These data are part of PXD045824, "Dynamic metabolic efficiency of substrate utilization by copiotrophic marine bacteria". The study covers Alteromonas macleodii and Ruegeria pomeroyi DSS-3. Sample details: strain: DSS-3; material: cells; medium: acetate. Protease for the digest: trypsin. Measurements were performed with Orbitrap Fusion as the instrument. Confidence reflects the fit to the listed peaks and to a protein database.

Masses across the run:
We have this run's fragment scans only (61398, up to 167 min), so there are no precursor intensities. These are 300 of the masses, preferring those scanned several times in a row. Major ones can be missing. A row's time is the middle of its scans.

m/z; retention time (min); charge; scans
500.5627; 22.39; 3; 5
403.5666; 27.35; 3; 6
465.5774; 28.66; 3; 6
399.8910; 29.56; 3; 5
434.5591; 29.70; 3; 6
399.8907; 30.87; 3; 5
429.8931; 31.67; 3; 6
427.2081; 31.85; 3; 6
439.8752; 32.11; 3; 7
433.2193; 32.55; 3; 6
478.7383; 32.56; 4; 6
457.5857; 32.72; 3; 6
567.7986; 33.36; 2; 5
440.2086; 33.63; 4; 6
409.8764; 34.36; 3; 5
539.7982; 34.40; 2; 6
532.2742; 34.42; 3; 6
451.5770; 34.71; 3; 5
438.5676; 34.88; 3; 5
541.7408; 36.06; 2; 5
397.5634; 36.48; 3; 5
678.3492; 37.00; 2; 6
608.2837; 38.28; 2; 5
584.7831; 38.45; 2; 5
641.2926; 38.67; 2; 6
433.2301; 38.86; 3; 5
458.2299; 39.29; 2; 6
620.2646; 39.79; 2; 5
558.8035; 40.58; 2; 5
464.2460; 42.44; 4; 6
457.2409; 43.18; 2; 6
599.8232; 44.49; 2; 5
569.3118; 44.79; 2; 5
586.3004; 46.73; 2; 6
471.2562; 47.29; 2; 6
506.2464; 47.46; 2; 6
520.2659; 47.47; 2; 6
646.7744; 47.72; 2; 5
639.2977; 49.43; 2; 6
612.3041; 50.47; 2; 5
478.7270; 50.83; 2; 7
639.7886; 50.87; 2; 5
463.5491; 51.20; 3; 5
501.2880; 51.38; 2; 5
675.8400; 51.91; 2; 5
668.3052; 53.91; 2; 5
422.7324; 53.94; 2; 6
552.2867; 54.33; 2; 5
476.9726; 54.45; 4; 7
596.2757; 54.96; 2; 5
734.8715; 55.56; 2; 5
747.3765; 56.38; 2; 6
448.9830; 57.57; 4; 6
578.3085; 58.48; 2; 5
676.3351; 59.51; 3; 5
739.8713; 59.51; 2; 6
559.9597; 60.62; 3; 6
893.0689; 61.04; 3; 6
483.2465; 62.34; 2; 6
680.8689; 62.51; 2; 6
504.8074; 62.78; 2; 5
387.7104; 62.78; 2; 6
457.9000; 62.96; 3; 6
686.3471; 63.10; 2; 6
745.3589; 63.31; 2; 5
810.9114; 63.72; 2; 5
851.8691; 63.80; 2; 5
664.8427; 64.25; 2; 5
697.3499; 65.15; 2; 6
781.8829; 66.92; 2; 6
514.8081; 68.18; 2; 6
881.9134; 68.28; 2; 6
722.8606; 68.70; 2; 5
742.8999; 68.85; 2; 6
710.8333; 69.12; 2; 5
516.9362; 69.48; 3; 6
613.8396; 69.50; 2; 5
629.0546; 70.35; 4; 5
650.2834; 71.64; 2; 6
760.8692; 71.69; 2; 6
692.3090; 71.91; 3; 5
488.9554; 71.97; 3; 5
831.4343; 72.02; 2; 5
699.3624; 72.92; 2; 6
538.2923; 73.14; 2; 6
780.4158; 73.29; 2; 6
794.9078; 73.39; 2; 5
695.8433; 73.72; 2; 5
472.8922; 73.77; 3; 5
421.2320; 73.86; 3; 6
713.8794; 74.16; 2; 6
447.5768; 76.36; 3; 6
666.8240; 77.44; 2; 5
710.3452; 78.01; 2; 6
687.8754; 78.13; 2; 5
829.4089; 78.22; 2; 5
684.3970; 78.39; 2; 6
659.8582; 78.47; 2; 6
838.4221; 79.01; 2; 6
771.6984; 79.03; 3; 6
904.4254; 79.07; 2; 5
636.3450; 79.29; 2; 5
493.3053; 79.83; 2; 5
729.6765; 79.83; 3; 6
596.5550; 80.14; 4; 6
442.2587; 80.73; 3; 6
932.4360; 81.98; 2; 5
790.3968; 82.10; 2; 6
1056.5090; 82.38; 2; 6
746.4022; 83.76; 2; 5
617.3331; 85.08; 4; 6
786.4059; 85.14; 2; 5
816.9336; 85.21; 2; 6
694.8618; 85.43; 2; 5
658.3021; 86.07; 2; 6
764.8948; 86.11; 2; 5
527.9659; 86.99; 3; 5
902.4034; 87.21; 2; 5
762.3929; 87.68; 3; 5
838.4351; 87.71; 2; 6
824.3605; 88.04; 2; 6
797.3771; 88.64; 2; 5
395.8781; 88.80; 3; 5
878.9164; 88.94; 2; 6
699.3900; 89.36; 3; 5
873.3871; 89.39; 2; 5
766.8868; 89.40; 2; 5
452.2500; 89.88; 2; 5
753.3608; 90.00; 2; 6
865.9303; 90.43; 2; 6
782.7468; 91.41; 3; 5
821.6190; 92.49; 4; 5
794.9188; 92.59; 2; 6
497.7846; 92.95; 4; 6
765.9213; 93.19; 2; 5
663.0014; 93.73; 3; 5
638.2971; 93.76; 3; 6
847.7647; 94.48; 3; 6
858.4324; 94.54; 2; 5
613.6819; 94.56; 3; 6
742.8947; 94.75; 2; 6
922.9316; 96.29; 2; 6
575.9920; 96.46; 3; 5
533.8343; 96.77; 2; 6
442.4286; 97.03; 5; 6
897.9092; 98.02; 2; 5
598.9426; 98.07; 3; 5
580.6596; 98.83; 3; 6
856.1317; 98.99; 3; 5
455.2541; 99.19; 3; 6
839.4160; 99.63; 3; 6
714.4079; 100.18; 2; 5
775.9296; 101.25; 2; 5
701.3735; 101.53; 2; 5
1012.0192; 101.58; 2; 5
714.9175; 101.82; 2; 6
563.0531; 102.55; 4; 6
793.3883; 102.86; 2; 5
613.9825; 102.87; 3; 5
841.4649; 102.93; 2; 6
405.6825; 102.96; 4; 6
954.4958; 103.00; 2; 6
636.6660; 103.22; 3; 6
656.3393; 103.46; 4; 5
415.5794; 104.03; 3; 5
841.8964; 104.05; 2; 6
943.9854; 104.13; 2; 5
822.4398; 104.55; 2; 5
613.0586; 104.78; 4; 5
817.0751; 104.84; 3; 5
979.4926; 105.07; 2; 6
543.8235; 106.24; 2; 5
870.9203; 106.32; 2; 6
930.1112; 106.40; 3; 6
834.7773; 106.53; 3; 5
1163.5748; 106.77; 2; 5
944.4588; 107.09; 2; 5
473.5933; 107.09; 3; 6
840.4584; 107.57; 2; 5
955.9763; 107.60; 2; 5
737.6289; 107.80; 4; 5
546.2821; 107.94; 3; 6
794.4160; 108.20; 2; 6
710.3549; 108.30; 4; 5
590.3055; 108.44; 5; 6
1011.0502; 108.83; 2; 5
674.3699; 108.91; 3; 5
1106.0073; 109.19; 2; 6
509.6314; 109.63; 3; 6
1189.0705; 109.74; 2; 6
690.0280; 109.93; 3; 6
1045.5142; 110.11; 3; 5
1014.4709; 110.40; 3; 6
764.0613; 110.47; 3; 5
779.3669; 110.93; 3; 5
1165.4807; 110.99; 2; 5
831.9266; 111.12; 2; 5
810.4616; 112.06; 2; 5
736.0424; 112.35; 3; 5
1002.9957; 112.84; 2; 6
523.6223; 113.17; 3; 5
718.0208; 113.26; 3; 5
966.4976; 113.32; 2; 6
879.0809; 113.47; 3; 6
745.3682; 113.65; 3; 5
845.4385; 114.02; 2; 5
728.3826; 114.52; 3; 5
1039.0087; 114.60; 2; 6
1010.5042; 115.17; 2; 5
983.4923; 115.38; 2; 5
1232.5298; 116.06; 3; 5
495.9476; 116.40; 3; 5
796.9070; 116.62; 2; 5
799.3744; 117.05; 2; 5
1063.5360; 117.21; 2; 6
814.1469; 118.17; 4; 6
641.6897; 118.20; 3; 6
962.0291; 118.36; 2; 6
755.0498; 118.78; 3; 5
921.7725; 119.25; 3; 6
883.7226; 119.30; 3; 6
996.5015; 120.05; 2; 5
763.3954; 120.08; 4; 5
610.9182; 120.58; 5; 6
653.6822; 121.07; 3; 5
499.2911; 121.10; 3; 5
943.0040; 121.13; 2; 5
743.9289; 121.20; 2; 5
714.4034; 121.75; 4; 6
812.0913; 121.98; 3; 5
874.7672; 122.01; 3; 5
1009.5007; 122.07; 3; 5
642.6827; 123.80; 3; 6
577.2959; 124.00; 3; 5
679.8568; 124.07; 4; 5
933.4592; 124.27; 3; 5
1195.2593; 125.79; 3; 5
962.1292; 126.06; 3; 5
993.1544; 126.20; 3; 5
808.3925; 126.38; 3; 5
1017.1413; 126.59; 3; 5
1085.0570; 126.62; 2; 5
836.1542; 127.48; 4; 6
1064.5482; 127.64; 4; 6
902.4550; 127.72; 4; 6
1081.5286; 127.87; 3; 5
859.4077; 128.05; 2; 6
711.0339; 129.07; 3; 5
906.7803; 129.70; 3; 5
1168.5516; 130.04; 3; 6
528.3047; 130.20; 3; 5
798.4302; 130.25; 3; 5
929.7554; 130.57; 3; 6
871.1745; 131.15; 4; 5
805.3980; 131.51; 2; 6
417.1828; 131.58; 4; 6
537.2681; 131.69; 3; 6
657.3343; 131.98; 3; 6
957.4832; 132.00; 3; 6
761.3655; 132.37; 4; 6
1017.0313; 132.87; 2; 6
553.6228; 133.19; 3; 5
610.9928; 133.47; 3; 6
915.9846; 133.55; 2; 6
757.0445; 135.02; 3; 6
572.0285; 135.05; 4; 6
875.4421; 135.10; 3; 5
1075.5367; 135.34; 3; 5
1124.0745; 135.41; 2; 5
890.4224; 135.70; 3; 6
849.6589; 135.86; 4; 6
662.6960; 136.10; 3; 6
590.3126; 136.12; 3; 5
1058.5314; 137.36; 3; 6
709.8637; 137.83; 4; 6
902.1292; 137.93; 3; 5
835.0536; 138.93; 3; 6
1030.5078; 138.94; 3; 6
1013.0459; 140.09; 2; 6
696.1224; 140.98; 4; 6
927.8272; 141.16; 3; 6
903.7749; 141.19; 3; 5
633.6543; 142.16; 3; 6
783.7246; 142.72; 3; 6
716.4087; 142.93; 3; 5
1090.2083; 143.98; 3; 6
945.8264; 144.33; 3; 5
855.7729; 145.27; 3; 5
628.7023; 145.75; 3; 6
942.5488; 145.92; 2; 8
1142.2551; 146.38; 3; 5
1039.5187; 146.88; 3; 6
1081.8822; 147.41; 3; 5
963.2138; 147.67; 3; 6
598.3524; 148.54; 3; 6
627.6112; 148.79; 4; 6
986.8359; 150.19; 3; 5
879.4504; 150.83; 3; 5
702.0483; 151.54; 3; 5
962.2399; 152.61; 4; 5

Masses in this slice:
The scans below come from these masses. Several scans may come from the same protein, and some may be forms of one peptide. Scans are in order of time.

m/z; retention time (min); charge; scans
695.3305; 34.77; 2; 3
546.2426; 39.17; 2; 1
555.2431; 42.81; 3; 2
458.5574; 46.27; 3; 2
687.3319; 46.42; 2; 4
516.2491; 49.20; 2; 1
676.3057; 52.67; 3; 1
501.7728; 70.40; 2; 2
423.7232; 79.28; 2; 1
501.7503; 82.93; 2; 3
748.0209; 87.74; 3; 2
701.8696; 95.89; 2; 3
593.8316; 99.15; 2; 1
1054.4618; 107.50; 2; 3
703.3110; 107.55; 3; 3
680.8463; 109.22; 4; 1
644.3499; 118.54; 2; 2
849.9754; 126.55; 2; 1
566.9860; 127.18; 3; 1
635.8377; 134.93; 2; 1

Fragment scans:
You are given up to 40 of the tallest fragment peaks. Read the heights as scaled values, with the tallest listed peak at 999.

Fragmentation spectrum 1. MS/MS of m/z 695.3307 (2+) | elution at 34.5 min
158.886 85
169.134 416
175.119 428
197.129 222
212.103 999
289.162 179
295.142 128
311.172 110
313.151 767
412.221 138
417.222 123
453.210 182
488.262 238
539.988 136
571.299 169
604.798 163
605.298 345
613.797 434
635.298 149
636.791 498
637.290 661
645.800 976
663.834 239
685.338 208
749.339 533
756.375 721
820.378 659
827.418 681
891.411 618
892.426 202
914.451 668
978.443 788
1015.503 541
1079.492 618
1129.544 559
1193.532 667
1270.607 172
Suggested sequence: VPNTSAANM[Oxidation]AQNR (confidence 0.99)
Ions assigned:
m/z 175.12: y1+
m/z 289.16: y2+
m/z 417.22: y3+
m/z 488.26: y4+
m/z 635.30: y5+
m/z 749.34: y6+
m/z 820.38: y7+
m/z 891.41: y8+
m/z 978.44: y9+
m/z 1079.49: y10+
m/z 1193.53: y11+
m/z 645.80: y12++
m/z 197.13: b2+
m/z 311.17: b3+
m/z 412.22: b4+
m/z 571.30: y5-CH4SO+
m/z 685.34: y6-CH4SO+
m/z 756.38: y7-CH4SO+
m/z 827.42: y8-CH4SO+
m/z 914.45: y9-CH4SO+
m/z 1129.54: y11-CH4SO+
m/z 613.80: y12-CH4SO++
m/z 636.79: y12-H2O++
m/z 637.29: y12-NH3++
m/z 169.13: a2+
m/z 212.10: int(PN)
m/z 295.14: int(PNT-H2O)
m/z 313.15: int(PNT)

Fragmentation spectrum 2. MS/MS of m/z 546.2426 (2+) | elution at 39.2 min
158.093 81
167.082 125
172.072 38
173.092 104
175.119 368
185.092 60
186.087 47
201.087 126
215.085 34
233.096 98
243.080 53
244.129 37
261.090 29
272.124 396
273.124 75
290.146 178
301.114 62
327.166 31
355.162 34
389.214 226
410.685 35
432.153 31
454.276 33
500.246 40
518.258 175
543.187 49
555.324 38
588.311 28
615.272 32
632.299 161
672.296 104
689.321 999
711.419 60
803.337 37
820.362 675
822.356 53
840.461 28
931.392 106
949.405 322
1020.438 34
Suggested sequence: AAEMGNEVDR (confidence 0.99)
Ions assigned:
m/z 175.12: y1+
m/z 290.15: y2+
m/z 389.21: y3+
m/z 518.26: y4+
m/z 632.30: y5+
m/z 689.32: y6+
m/z 820.36: y7+
m/z 410.69: y7++
m/z 949.41: y8+
m/z 1020.44: y9+
m/z 272.12: b3+
m/z 158.09: y1-NH3+
m/z 500.25: y4-H2O+
m/z 615.27: y5-NH3+
m/z 672.30: y6-NH3+
m/z 803.34: y7-NH3+
m/z 931.39: y8-H2O+
m/z 244.13: a3+
m/z 172.07: int(GN)
m/z 173.09: int(AE-CO)
m/z 201.09: int(AE)
m/z 233.10: int(EM-CO)
m/z 243.08: int(EM-H2O)
m/z 261.09: int(EM)
m/z 301.11: int(GNE)
m/z 432.15: int(EMGN)

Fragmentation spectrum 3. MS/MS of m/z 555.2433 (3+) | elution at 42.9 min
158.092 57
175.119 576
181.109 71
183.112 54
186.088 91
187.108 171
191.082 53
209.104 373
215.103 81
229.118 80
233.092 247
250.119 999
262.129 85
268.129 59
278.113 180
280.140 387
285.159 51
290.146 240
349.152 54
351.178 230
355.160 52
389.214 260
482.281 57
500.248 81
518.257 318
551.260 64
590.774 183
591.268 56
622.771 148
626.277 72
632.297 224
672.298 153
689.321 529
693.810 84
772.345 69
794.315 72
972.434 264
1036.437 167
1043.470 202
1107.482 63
Relative to scan 2, this peptide measures about 572.24 Da heavier. The peaks in common include scan 2's y1+, y2+, y3+, y4+, y5+ and y6+.
Suggested sequence: NYAAHAAEM[Oxidation]GNEVDR (confidence 0.99)
Ions assigned:
m/z 175.12: y1+
m/z 290.15: y2+
m/z 389.21: y3+
m/z 518.26: y4+
m/z 632.30: y5+
m/z 689.32: y6+
m/z 1036.44: y9+
m/z 1107.48: y10+
m/z 622.77: y11++
m/z 693.81: y13++
m/z 278.11: b2+
m/z 349.15: b3+
m/z 158.09: y1-NH3+
m/z 500.25: y4-H2O+
m/z 672.30: y6-NH3+
m/z 972.43: y9-CH4SO+
m/z 1043.47: y10-CH4SO+
m/z 590.77: y11-CH4SO++
m/z 250.12: a2+
m/z 181.11: int(AH-CO)
m/z 187.11: int(VD-CO)
m/z 209.10: int(AH)
m/z 215.10: int(VD)
m/z 229.12: int(EV)
m/z 280.14: int(AAH)
m/z 351.18: int(AAHA)

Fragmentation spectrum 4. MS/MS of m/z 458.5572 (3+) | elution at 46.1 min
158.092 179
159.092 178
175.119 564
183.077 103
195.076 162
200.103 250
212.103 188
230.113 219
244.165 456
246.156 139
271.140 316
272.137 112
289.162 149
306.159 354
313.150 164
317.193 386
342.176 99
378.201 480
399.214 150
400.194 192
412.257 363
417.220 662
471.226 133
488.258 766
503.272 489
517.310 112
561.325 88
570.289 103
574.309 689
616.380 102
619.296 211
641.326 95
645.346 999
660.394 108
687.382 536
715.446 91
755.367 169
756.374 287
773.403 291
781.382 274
Relative to scan 1, this peptide measures about 16.00 Da lighter. Recurring here: that scan's y1+, y2+, y3+ and y4+. Moved by the same mass: scan 1's y5+ to 619.30.
Suggested sequence: VPNTSAANMAQNR (confidence 0.99)
Ions assigned:
m/z 175.12: y1+
m/z 289.16: y2+
m/z 417.22: y3+
m/z 488.26: y4+
m/z 619.30: y5+
m/z 570.29: b6+
m/z 641.33: b7+
m/z 755.37: b8+
m/z 158.09: y1-NH3+
m/z 272.14: y2-NH3+
m/z 400.19: y3-NH3+
m/z 471.23: y4-NH3+
m/z 212.10: int(SAA-H2O)
m/z 230.11: int(SAA)
m/z 313.15: int(PNT)

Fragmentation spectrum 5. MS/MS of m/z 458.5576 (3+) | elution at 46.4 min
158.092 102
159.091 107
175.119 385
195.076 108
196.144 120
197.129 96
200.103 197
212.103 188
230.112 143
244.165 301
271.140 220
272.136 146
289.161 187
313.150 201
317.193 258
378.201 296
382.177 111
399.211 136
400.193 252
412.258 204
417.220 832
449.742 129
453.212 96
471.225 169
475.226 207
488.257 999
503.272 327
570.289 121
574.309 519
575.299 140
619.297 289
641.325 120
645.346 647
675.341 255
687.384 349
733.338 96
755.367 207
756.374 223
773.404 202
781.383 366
The same precursor as scan 4 and at about the same time. The peaks in common include that scan's b6+, b7+, b8+, y1+, y2+, y3+, y4+ and y5+.
Suggested sequence: VPNTSAANMAQNR (confidence 0.99)
Ions assigned:
m/z 175.12: y1+
m/z 289.16: y2+
m/z 417.22: y3+
m/z 488.26: y4+
m/z 619.30: y5+
m/z 733.34: y6+
m/z 197.13: b2+
m/z 570.29: b6+
m/z 641.33: b7+
m/z 755.37: b8+
m/z 158.09: y1-NH3+
m/z 272.14: y2-NH3+
m/z 399.21: y3-H2O+
m/z 400.19: y3-NH3+
m/z 471.23: y4-NH3+
m/z 212.10: int(SAA-H2O)
m/z 230.11: int(SAA)
m/z 313.15: int(PNT)

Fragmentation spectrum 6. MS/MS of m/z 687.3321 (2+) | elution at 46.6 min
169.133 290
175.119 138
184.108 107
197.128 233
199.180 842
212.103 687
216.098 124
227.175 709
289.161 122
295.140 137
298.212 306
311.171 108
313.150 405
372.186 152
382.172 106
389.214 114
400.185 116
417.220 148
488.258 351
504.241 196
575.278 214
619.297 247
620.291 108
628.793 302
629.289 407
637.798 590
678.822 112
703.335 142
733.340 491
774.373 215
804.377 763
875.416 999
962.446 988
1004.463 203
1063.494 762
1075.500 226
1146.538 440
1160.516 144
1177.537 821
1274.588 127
Same neutral mass as scan 4, in a different charge state and at about the same time. Recurring here: that scan's y1+, y2+, y3+, y4+ and y5+.
Suggested sequence: VPNTSAANMAQNR (confidence 0.99)
Ions assigned:
m/z 175.12: y1+
m/z 289.16: y2+
m/z 417.22: y3+
m/z 488.26: y4+
m/z 619.30: y5+
m/z 733.34: y6+
m/z 804.38: y7+
m/z 875.42: y8+
m/z 962.45: y9+
m/z 1063.49: y10+
m/z 1177.54: y11+
m/z 1274.59: y12+
m/z 637.80: y12++
m/z 197.13: b2+
m/z 311.17: b3+
m/z 1160.52: y11-NH3+
m/z 628.79: y12-H2O++
m/z 629.29: y12-NH3++
m/z 169.13: a2+
m/z 678.82: prec-NH3++
m/z 184.11: int(PN-CO)
m/z 212.10: int(PN)
m/z 216.10: int(NT)
m/z 295.14: int(PNT-H2O)
m/z 313.15: int(PNT)
m/z 400.19: int(PNTS)
Probable second peptide in the scan: ILAAETAQADQNK (2+, m/z 686.85): b2+ 227.18, b3+ 298.21, y3+ 389.21, y4+ 504.24, y5+ 575.28, y6+ 703.34, y7+ 774.37, y9+ 1004.46, y10+ 1075.50, y11+ 1146.54

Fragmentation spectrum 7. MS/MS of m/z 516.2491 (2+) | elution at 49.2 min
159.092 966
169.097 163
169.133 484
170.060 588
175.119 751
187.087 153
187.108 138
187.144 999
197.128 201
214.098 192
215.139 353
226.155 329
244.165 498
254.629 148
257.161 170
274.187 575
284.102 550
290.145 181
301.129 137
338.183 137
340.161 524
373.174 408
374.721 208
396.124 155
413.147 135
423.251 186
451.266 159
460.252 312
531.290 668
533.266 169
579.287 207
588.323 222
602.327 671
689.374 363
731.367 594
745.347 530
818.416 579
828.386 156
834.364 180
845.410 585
Suggested sequence: WNEAAGEVR (confidence 0.99)
Ions assigned:
m/z 175.12: y1+
m/z 274.19: y2+
m/z 460.25: y4+
m/z 531.29: y5+
m/z 602.33: y6+
m/z 731.37: y7+
m/z 845.41: y8+
m/z 301.13: b2+
m/z 257.16: y2-NH3+
m/z 828.39: y8-NH3+
m/z 284.10: b2-NH3+
m/z 413.15: b3-NH3+
m/z 159.09: immonium W

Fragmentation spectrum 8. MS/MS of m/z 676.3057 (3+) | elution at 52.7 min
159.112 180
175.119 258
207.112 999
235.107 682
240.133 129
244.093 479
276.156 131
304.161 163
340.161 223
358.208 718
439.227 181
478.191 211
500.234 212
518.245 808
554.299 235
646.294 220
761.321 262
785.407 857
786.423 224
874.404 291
Suggested sequence: not identified

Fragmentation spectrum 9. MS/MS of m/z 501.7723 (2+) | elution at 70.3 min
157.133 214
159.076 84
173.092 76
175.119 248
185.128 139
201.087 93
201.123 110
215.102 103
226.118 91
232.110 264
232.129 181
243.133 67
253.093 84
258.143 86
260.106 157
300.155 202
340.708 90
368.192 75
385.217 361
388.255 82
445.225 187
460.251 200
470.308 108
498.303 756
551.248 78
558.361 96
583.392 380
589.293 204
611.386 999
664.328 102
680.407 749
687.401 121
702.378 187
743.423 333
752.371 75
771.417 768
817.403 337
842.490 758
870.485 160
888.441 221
Suggested sequence: RVEIIC[Carbamidomethyl]VN (confidence 0.99)
Ions assigned:
m/z 232.13: y2+
m/z 385.22: b3+
m/z 498.30: b4+
m/z 611.39: b5+
m/z 771.42: b6+
m/z 870.49: b7+
m/z 215.10: y2-NH3+
m/z 368.19: b3-NH3+
m/z 470.31: a4+
m/z 583.39: a5+
m/z 743.42: a6+
m/z 842.49: a7+

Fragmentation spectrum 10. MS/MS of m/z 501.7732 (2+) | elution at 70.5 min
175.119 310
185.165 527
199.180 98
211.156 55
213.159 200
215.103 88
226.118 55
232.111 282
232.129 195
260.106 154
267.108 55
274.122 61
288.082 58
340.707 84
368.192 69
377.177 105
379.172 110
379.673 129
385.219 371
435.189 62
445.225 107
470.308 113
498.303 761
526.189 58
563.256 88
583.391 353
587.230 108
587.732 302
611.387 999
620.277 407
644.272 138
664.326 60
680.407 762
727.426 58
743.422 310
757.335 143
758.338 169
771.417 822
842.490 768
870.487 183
Same precursor as scan 9 and at about the same time. The peaks in common include scan 9's b3+, b4+, b5+, b6+, b7+ and y2+.
Suggested sequence: RVEIIC[Carbamidomethyl]VN (confidence 0.99)
Ions assigned:
m/z 232.13: y2+
m/z 385.22: b3+
m/z 498.30: b4+
m/z 611.39: b5+
m/z 771.42: b6+
m/z 870.49: b7+
m/z 215.10: y2-NH3+
m/z 368.19: b3-NH3+
m/z 470.31: a4+
m/z 583.39: a5+
m/z 743.42: a6+
m/z 842.49: a7+
Probable second peptide in the scan: VLIGDDEHGWSDR (3+, m/z 500.23): y1+ 175.12, b2+ 213.16, y3+ 377.18, y4+ 563.26, y5+ 620.28, y6+ 757.34

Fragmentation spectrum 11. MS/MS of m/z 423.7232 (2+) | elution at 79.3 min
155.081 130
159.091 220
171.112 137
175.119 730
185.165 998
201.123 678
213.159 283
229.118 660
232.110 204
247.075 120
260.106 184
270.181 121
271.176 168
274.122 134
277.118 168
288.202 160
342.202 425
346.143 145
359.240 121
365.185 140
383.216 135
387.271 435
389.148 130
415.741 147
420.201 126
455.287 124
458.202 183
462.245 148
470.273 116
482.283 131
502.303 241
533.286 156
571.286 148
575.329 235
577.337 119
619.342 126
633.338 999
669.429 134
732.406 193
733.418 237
Suggested sequence: no peptide assigned

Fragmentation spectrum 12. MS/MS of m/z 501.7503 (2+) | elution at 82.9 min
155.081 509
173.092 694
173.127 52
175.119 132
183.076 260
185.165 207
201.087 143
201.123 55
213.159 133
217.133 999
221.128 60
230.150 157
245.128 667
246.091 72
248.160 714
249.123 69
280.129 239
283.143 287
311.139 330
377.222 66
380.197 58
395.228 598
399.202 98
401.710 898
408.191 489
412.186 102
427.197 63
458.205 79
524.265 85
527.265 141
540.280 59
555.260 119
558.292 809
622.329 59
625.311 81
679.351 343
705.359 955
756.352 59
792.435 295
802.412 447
Suggested sequence: EAPFYFTK (confidence 0.99)
Ions assigned:
m/z 248.16: y2+
m/z 395.23: y3+
m/z 558.29: y4+
m/z 705.36: y5+
m/z 802.41: y6+
m/z 401.71: y6++
m/z 201.09: b2+
m/z 230.15: y2-H2O+
m/z 377.22: y3-H2O+
m/z 540.28: y4-H2O+
m/z 183.08: b2-H2O+
m/z 280.13: b3-H2O+
m/z 427.20: b4-H2O+
m/z 173.09: a2+
m/z 217.13: int(PF-CO)
m/z 221.13: int(FT-CO)
m/z 245.13: int(PF)
m/z 249.12: int(FT)
m/z 283.14: int(FY-CO)
m/z 311.14: int(FY)
m/z 408.19: int(PFY)
m/z 412.19: int(YFT)
m/z 458.21: int(FYF)
m/z 555.26: int(PFYF)

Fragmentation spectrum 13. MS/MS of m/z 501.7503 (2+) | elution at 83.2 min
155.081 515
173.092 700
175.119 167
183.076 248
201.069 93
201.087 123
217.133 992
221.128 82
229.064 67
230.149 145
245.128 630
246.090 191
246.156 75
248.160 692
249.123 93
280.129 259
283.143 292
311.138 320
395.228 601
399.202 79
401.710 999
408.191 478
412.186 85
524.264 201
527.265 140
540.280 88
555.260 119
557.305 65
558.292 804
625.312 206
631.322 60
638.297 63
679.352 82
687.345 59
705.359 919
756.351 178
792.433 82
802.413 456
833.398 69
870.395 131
The same precursor as scan 12 and at about the same time. The peaks in common include scan 12's b2+, y2+, y3+, y4+, y5+, y6+ and y6++.
Suggested sequence: EAPFYFTK (confidence 0.99)
Ions assigned:
m/z 248.16: y2+
m/z 395.23: y3+
m/z 558.29: y4+
m/z 705.36: y5+
m/z 802.41: y6+
m/z 401.71: y6++
m/z 201.09: b2+
m/z 230.15: y2-H2O+
m/z 540.28: y4-H2O+
m/z 687.35: y5-H2O+
m/z 183.08: b2-H2O+
m/z 280.13: b3-H2O+
m/z 173.09: a2+
m/z 217.13: int(PF-CO)
m/z 221.13: int(FT-CO)
m/z 245.13: int(PF)
m/z 249.12: int(FT)
m/z 283.14: int(FY-CO)
m/z 311.14: int(FY)
m/z 408.19: int(PFY)
m/z 412.19: int(YFT)
m/z 555.26: int(PFYF)

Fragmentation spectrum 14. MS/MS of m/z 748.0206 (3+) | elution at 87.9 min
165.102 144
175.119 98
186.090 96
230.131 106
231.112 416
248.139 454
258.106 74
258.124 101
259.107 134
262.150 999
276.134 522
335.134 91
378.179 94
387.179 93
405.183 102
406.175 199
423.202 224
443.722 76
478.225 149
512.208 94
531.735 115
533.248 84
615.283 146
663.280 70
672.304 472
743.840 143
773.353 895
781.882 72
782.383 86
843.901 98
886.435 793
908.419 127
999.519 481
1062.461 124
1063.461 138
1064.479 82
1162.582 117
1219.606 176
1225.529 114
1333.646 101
Suggested sequence: QFFQETGANGYIITGHTDSR (confidence 0.99)
Ions assigned:
m/z 175.12: y1+
m/z 262.15: y2+
m/z 478.23: y4+
m/z 615.28: y5+
m/z 672.30: y6+
m/z 773.35: y7+
m/z 387.18: y7++
m/z 886.44: y8+
m/z 443.72: y8++
m/z 999.52: y9+
m/z 1162.58: y10+
m/z 1219.61: y11+
m/z 1333.65: y12+
m/z 781.88: y15++
m/z 276.13: b2+
m/z 423.20: b3+
m/z 378.18: y7-H2O++
m/z 258.12: b2-H2O+
m/z 259.11: b2-NH3+
m/z 406.18: b3-NH3+
m/z 533.25: b4-H2O+
m/z 663.28: b5-NH3+
m/z 1062.46: b10-H2O+
m/z 1225.53: b11-H2O+
m/z 248.14: a2+
m/z 258.11: int(QE)
m/z 335.13: int(NGY)
m/z 782.38: y15++ isotope
m/z 1063.46: b10-H2O+ isotope

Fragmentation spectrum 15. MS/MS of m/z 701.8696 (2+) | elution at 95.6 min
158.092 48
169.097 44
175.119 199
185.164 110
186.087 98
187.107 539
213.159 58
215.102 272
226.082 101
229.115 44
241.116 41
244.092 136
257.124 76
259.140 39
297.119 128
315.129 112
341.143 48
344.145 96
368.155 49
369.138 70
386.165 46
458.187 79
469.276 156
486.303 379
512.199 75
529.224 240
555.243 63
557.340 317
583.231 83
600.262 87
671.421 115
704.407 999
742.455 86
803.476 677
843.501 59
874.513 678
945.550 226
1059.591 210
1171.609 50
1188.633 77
Suggested sequence: DVENAAVFAPLTR (confidence 0.99)
Ions assigned:
m/z 175.12: y1+
m/z 486.30: y4+
m/z 557.34: y5+
m/z 704.41: y6+
m/z 803.48: y7+
m/z 874.51: y8+
m/z 945.55: y9+
m/z 1059.59: y10+
m/z 1188.63: y11+
m/z 215.10: b2+
m/z 344.15: b3+
m/z 458.19: b4+
m/z 529.22: b5+
m/z 600.26: b6+
m/z 158.09: y1-NH3+
m/z 259.14: y2-NH3+
m/z 469.28: y4-NH3+
m/z 1171.61: y11-NH3+
m/z 512.20: b5-NH3+
m/z 583.23: b6-NH3+
m/z 187.11: a2+
m/z 169.10: int(AP)
m/z 186.09: int(NA)
m/z 226.08: int(EN-H2O)
m/z 244.09: int(EN)
m/z 257.12: int(NAA)
m/z 297.12: int(ENA-H2O)
m/z 315.13: int(ENA)
m/z 386.17: int(ENAA)

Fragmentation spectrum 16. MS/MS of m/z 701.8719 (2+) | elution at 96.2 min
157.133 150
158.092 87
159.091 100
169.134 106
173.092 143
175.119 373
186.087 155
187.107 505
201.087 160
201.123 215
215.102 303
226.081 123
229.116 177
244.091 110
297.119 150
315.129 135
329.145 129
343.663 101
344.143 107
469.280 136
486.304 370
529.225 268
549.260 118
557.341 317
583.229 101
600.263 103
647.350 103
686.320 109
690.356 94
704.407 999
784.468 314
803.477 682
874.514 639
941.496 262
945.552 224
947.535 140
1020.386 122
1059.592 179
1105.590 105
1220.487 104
The same precursor as scan 15. Recurring here: that scan's y1+, y4+, y5+, y6+, y7+, y8+, y9+ and y10+.
Suggested sequence: DVENAAVFAPLTR (confidence 0.99)
Ions assigned:
m/z 175.12: y1+
m/z 486.30: y4+
m/z 557.34: y5+
m/z 704.41: y6+
m/z 803.48: y7+
m/z 874.51: y8+
m/z 945.55: y9+
m/z 1059.59: y10+
m/z 215.10: b2+
m/z 344.14: b3+
m/z 529.23: b5+
m/z 600.26: b6+
m/z 158.09: y1-NH3+
m/z 469.28: y4-NH3+
m/z 583.23: b6-NH3+
m/z 187.11: a2+
m/z 186.09: int(NA)
m/z 201.12: int(VE-CO)
m/z 226.08: int(EN-H2O)
m/z 229.12: int(VE)
m/z 244.09: int(EN)
m/z 297.12: int(ENA-H2O)
m/z 315.13: int(ENA)

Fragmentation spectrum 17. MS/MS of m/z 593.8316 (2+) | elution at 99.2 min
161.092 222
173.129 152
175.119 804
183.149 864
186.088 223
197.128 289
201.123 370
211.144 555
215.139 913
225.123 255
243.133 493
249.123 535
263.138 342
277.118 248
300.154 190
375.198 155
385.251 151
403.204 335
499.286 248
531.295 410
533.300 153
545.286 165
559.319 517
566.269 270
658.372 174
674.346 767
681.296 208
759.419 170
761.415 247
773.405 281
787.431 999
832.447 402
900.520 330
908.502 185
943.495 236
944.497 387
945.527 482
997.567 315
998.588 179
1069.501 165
Suggested sequence: TSPLLDALAER selected as M+1 (confidence 0.90)
Ions assigned:
m/z 175.12: y1+
m/z 375.20: y3+
m/z 559.32: y5+
m/z 674.35: y6+
m/z 787.43: y7+
m/z 900.52: y8+
m/z 997.57: y9+
m/z 499.29: y9++
m/z 161.09: a2+
m/z 300.15: int(LDA)

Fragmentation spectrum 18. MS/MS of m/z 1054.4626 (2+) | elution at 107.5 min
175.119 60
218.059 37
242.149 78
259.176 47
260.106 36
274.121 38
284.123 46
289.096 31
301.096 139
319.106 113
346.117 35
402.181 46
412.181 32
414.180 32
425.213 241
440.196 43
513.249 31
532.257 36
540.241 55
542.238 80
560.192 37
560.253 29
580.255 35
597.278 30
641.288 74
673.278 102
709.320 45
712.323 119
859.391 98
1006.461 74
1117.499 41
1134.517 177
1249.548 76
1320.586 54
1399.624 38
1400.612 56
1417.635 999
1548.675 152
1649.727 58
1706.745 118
Suggested sequence: GALC[Carbamidomethyl]GTMPADQFFATDSYR (confidence 0.99)
Ions assigned:
m/z 175.12: y1+
m/z 425.21: y3+
m/z 540.24: y4+
m/z 641.29: y5+
m/z 712.32: y6+
m/z 1006.46: y8+
m/z 1134.52: y9+
m/z 1320.59: y11+
m/z 1417.64: y12+
m/z 709.32: y12++
m/z 1548.68: y13+
m/z 1649.73: y14+
m/z 1706.75: y15+
m/z 242.15: b3+
m/z 402.18: b4+
m/z 560.25: b6+
m/z 1117.50: y9-NH3+
m/z 1399.62: y12-H2O+
m/z 1400.61: y12-NH3+
m/z 542.24: b6-H2O+
m/z 673.28: b7-H2O+
m/z 532.26: a6+
m/z 218.06: int(C[Carbamidomethyl]G)
m/z 274.12: int(LC[Carbamidomethyl])
m/z 284.12: int(PAD)
m/z 301.10: int(C[Carbamidomethyl]GT-H2O)
m/z 319.11: int(C[Carbamidomethyl]GT)
m/z 412.18: int(PADQ)

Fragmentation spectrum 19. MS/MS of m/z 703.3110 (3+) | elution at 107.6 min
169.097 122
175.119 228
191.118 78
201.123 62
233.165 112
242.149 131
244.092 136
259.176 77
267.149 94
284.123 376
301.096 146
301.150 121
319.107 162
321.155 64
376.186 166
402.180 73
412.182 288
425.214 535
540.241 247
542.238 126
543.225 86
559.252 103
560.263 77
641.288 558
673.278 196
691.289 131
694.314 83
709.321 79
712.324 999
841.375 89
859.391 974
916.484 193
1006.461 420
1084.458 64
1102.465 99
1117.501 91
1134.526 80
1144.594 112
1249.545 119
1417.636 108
The same neutral mass as scan 18, at another charge and at about the same time. The peaks in common include scan 18's y3+, y4+, y5+, y6+, y8+, y9+, y12+ and y12++.
Suggested sequence: GALC[Carbamidomethyl]GTMPADQFFATDSYR (confidence 0.99)
Ions assigned:
m/z 175.12: y1+
m/z 425.21: y3+
m/z 540.24: y4+
m/z 641.29: y5+
m/z 712.32: y6+
m/z 1006.46: y8+
m/z 1134.53: y9+
m/z 1417.64: y12+
m/z 709.32: y12++
m/z 242.15: b3+
m/z 402.18: b4+
m/z 691.29: b7+
m/z 1102.47: b11+
m/z 321.16: y2-NH3+
m/z 694.31: y6-H2O+
m/z 1117.50: y9-NH3+
m/z 559.25: y9-NH3++
m/z 542.24: b6-H2O+
m/z 673.28: b7-H2O+
m/z 841.38: b9-H2O+
m/z 1084.46: b11-H2O+
m/z 169.10: int(PA)
m/z 244.09: int(DQ)
m/z 284.12: int(PAD)
m/z 301.10: int(C[Carbamidomethyl]GT-H2O)
m/z 319.11: int(C[Carbamidomethyl]GT)
m/z 412.18: int(PADQ)

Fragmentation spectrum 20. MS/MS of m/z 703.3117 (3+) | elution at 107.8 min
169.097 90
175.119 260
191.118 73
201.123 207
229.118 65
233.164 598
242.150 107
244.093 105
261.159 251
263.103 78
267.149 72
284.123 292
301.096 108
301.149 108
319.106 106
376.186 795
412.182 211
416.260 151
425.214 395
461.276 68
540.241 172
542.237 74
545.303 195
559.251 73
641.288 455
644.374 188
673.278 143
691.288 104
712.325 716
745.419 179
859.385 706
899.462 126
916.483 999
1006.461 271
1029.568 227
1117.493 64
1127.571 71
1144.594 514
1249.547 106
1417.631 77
Same precursor as scan 19 and at about the same time. Recurring here: scan 19's b7+, y1+, y3+, y4+, y5+, y6+, y8+ and y12+.
Suggested sequence: GALC[Carbamidomethyl]GTMPADQFFATDSYR (confidence 0.99)
Ions assigned:
m/z 175.12: y1+
m/z 425.21: y3+
m/z 540.24: y4+
m/z 641.29: y5+
m/z 712.33: y6+
m/z 1006.46: y8+
m/z 1417.63: y12+
m/z 242.15: b3+
m/z 691.29: b7+
m/z 859.39: b9+
m/z 1117.49: y9-NH3+
m/z 559.25: y9-NH3++
m/z 542.24: b6-H2O+
m/z 673.28: b7-H2O+
m/z 284.12: int(PAD)
m/z 301.10: int(C[Carbamidomethyl]GT-H2O)
m/z 319.11: int(C[Carbamidomethyl]GT)
m/z 412.18: int(PADQ)

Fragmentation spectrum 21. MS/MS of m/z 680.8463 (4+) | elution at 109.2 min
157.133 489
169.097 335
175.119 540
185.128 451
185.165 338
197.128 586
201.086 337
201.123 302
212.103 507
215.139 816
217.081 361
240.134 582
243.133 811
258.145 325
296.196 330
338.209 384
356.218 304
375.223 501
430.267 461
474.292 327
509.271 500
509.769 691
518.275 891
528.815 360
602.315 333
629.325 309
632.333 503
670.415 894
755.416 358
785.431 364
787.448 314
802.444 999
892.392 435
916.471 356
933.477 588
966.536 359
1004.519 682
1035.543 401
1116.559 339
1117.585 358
Suggested sequence: no peptide assigned
Seems to contain ions of: QVAMHIAAVNPAALSEAEMDPVVVEK (4+, m/z 680.60): y3+ 375.22, y4+ 474.29, y6+ 670.42, b10+ 1035.54, y10+ 1116.56

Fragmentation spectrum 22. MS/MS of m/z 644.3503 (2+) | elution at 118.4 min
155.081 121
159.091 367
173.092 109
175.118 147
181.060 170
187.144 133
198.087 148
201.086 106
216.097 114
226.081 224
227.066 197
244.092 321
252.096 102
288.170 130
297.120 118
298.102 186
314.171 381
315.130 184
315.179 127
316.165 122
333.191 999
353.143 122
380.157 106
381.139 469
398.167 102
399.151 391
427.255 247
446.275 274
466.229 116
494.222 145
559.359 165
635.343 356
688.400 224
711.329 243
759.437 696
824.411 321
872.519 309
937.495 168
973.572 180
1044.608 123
Suggested sequence: QDATLAELIWK (confidence 0.99)
Ions assigned:
m/z 333.19: y2+
m/z 446.28: y3+
m/z 559.36: y4+
m/z 688.40: y5+
m/z 759.44: y6+
m/z 872.52: y7+
m/z 973.57: y8+
m/z 1044.61: y9+
m/z 244.09: b2+
m/z 315.13: b3+
m/z 315.18: y2-H2O+
m/z 316.17: y2-NH3+
m/z 226.08: b2-H2O+
m/z 227.07: b2-NH3+
m/z 297.12: b3-H2O+
m/z 298.10: b3-NH3+
m/z 398.17: b4-H2O+
m/z 399.15: b4-NH3+
m/z 711.33: b7-H2O+
m/z 824.41: b8-H2O+
m/z 937.50: b9-H2O+
m/z 216.10: a2+
m/z 635.34: prec-H2O++
m/z 155.08: int(AT-H2O)
m/z 173.09: int(AT)
m/z 201.09: int(AE)
m/z 314.17: int(LAE)
m/z 427.26: int(LAEL)
m/z 159.09: immonium W

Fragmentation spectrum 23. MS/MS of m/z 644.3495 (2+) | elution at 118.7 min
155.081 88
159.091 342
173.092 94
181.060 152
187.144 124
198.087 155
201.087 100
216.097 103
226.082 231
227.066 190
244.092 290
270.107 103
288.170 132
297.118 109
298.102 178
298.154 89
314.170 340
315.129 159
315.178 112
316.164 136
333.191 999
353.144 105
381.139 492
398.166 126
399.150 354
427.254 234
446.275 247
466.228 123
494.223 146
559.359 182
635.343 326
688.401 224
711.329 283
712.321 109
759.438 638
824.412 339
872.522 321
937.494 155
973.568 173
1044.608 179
Same precursor as scan 22 and at about the same time. Recurring here: that scan's y2+, y3+, y4+, y5+, y6+, y7+, y8+ and y9+.
Suggested sequence: QDATLAELIWK (confidence 0.99)
Ions assigned:
m/z 333.19: y2+
m/z 446.28: y3+
m/z 559.36: y4+
m/z 688.40: y5+
m/z 759.44: y6+
m/z 872.52: y7+
m/z 973.57: y8+
m/z 1044.61: y9+
m/z 244.09: b2+
m/z 315.13: b3+
m/z 315.18: y2-H2O+
m/z 316.16: y2-NH3+
m/z 226.08: b2-H2O+
m/z 227.07: b2-NH3+
m/z 297.12: b3-H2O+
m/z 298.10: b3-NH3+
m/z 398.17: b4-H2O+
m/z 399.15: b4-NH3+
m/z 711.33: b7-H2O+
m/z 824.41: b8-H2O+
m/z 937.49: b9-H2O+
m/z 216.10: a2+
m/z 635.34: prec-H2O++
m/z 155.08: int(AT-H2O)
m/z 173.09: int(AT)
m/z 201.09: int(AE)
m/z 314.17: int(LAE)
m/z 427.25: int(LAEL)
m/z 159.09: immonium W

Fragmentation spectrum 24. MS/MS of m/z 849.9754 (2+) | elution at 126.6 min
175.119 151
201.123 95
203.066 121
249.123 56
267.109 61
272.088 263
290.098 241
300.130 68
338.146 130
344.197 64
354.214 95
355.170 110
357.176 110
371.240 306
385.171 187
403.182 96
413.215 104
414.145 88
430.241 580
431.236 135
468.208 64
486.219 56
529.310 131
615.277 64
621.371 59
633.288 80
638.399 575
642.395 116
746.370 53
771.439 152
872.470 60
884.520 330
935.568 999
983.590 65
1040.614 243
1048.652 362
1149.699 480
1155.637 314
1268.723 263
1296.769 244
Suggested sequence: SDSLFTLSPIPGIPVR (confidence 0.99)
Ions assigned:
m/z 175.12: y1+
m/z 371.24: y3+
m/z 638.40: y6+
m/z 935.57: y9+
m/z 1048.65: y10+
m/z 1149.70: y11+
m/z 1296.77: y12+
m/z 203.07: b2+
m/z 290.10: b3+
m/z 403.18: b4+
m/z 354.21: y3-NH3+
m/z 621.37: y6-NH3+
m/z 272.09: b3-H2O+
m/z 385.17: b4-H2O+
m/z 633.29: b6-H2O+
m/z 746.37: b7-H2O+
m/z 201.12: int(SL)
m/z 249.12: int(FT)
Probable second peptide in the scan: AGNGMLDGVLELVPSAR (2+, m/z 849.94): b4+ 300.13, y4+ 430.24, y5+ 529.31, y6+ 642.40, y7+ 771.44, y8+ 884.52, y9+ 983.59, y10+ 1040.61, y11+ 1155.64, y12+ 1268.72

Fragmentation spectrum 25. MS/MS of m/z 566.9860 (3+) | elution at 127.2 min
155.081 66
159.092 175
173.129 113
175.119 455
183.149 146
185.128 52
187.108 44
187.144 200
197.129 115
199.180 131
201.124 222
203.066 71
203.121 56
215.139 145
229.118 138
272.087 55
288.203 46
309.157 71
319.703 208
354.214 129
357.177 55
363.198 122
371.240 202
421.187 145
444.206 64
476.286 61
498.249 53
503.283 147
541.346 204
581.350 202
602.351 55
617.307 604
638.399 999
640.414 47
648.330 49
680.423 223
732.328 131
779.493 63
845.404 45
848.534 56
Same neutral mass as scan 24, at another charge. Shared peaks include scan 24's b2+, y1+, y3+ and y6+.
Suggested sequence: SDSLFTLSPIPGIPVR (confidence 0.90)
Ions assigned:
m/z 175.12: y1+
m/z 371.24: y3+
m/z 541.35: y5+
m/z 638.40: y6+
m/z 319.70: y6++
m/z 848.53: y8+
m/z 203.07: b2+
m/z 354.21: y3-NH3+
m/z 272.09: b3-H2O+

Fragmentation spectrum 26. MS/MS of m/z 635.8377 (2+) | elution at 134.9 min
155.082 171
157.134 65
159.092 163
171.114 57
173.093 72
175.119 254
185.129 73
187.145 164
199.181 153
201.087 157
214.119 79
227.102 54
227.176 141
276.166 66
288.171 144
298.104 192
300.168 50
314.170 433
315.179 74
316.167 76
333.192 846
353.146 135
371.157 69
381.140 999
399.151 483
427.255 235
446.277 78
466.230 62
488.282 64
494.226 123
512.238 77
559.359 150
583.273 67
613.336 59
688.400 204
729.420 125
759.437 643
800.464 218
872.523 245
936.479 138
Relative to scan 23, the neutral mass is about 17.02 Da lighter. The peaks in common include that scan's y2+, y3+, y4+, y5+, y6+ and y7+. Moved by the same mass: that scan's b3+ to 298.10.
Suggested sequence: [Gln->pyro-Glu]-QDATLAELIWK (confidence 0.99)
Ions assigned:
m/z 333.19: y2+
m/z 446.28: y3+
m/z 559.36: y4+
m/z 688.40: y5+
m/z 759.44: y6+
m/z 872.52: y7+
m/z 298.10: b3+
m/z 399.15: b4+
m/z 512.24: b5+
m/z 583.27: b6+
m/z 315.18: y2-H2O+
m/z 316.17: y2-NH3+
m/z 381.14: b4-H2O+
m/z 494.23: b5-H2O+
m/z 371.16: a4+
m/z 155.08: int(AT-H2O)
m/z 157.13: int(LA-CO)
m/z 173.09: int(AT)
m/z 185.13: int(LA)
m/z 199.18: int(LI-CO)
m/z 201.09: int(AE)
m/z 227.18: int(LI)
m/z 300.17: int(IW)
m/z 314.17: int(LAE)
m/z 427.26: int(LAEL)
m/z 159.09: immonium W

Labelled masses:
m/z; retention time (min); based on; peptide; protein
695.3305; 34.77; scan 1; VPNTSAANM[Oxidation]AQNR; OmpA family protein (Q5LLK5)
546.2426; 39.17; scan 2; AAEMGNEVDR; Fumarylacetoacetate hydrolase family protein (Q5LM73)
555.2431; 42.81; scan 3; NYAAHAAEM[Oxidation]GNEVDR; Fumarylacetoacetate hydrolase family protein (Q5LM73)
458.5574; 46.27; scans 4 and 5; VPNTSAANMAQNR; OmpA family protein (Q5LLK5)
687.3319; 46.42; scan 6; VPNTSAANMAQNR; OmpA family protein (Q5LLK5)
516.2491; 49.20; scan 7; WNEAAGEVR; soxA
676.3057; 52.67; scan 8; no label; -
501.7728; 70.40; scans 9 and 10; RVEIIC[Carbamidomethyl]VN; OmpA family protein (Q5LLK5)
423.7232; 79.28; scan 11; no label; -
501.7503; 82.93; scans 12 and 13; EAPFYFTK; Fumarylacetoacetate hydrolase family protein (Q5LM73)
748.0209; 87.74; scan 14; QFFQETGANGYIITGHTDSR; OmpA family protein (Q5LLK5)
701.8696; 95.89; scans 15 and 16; DVENAAVFAPLTR; Fumarylacetoacetate hydrolase family protein (Q5LM73)
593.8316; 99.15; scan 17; TSPLLDALAER selected as M+1; ATP-dependent RNA helicase, DEAD/DEAH box family (Q5LLT8)
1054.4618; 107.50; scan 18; GALC[Carbamidomethyl]GTMPADQFFATDSYR; OmpA family protein (Q5LLK5)
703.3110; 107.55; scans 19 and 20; GALC[Carbamidomethyl]GTMPADQFFATDSYR; OmpA family protein (Q5LLK5)
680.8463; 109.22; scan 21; no label; -
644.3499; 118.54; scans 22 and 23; QDATLAELIWK; Fumarylacetoacetate hydrolase family protein (Q5LM73)
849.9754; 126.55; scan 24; SDSLFTLSPIPGIPVR; Fumarylacetoacetate hydrolase family protein (Q5LM73)
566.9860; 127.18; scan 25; SDSLFTLSPIPGIPVR; Fumarylacetoacetate hydrolase family protein (Q5LM73)
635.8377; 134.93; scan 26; [Gln->pyro-Glu]-QDATLAELIWK; Fumarylacetoacetate hydrolase family protein (Q5LM73)

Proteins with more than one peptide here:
- Scans 1, 4, 5, 6, 9, 10, 14, 18, 19 and 20: 4 peptides of OmpA family protein (SPOA0004, Q5LLK5). These scans cover residues 71-89, 100-119 and 160-180 of its 180 residues.
- Scans 2, 3, 12, 13, 15, 16, 22, 23, 24, 25 and 26: 6 peptides of Fumarylacetoacetate hydrolase family protein (SPO3691, Q5LM73). These scans cover residues 2-17, 34-56, 133-145 and 167-177 of its 232 residues.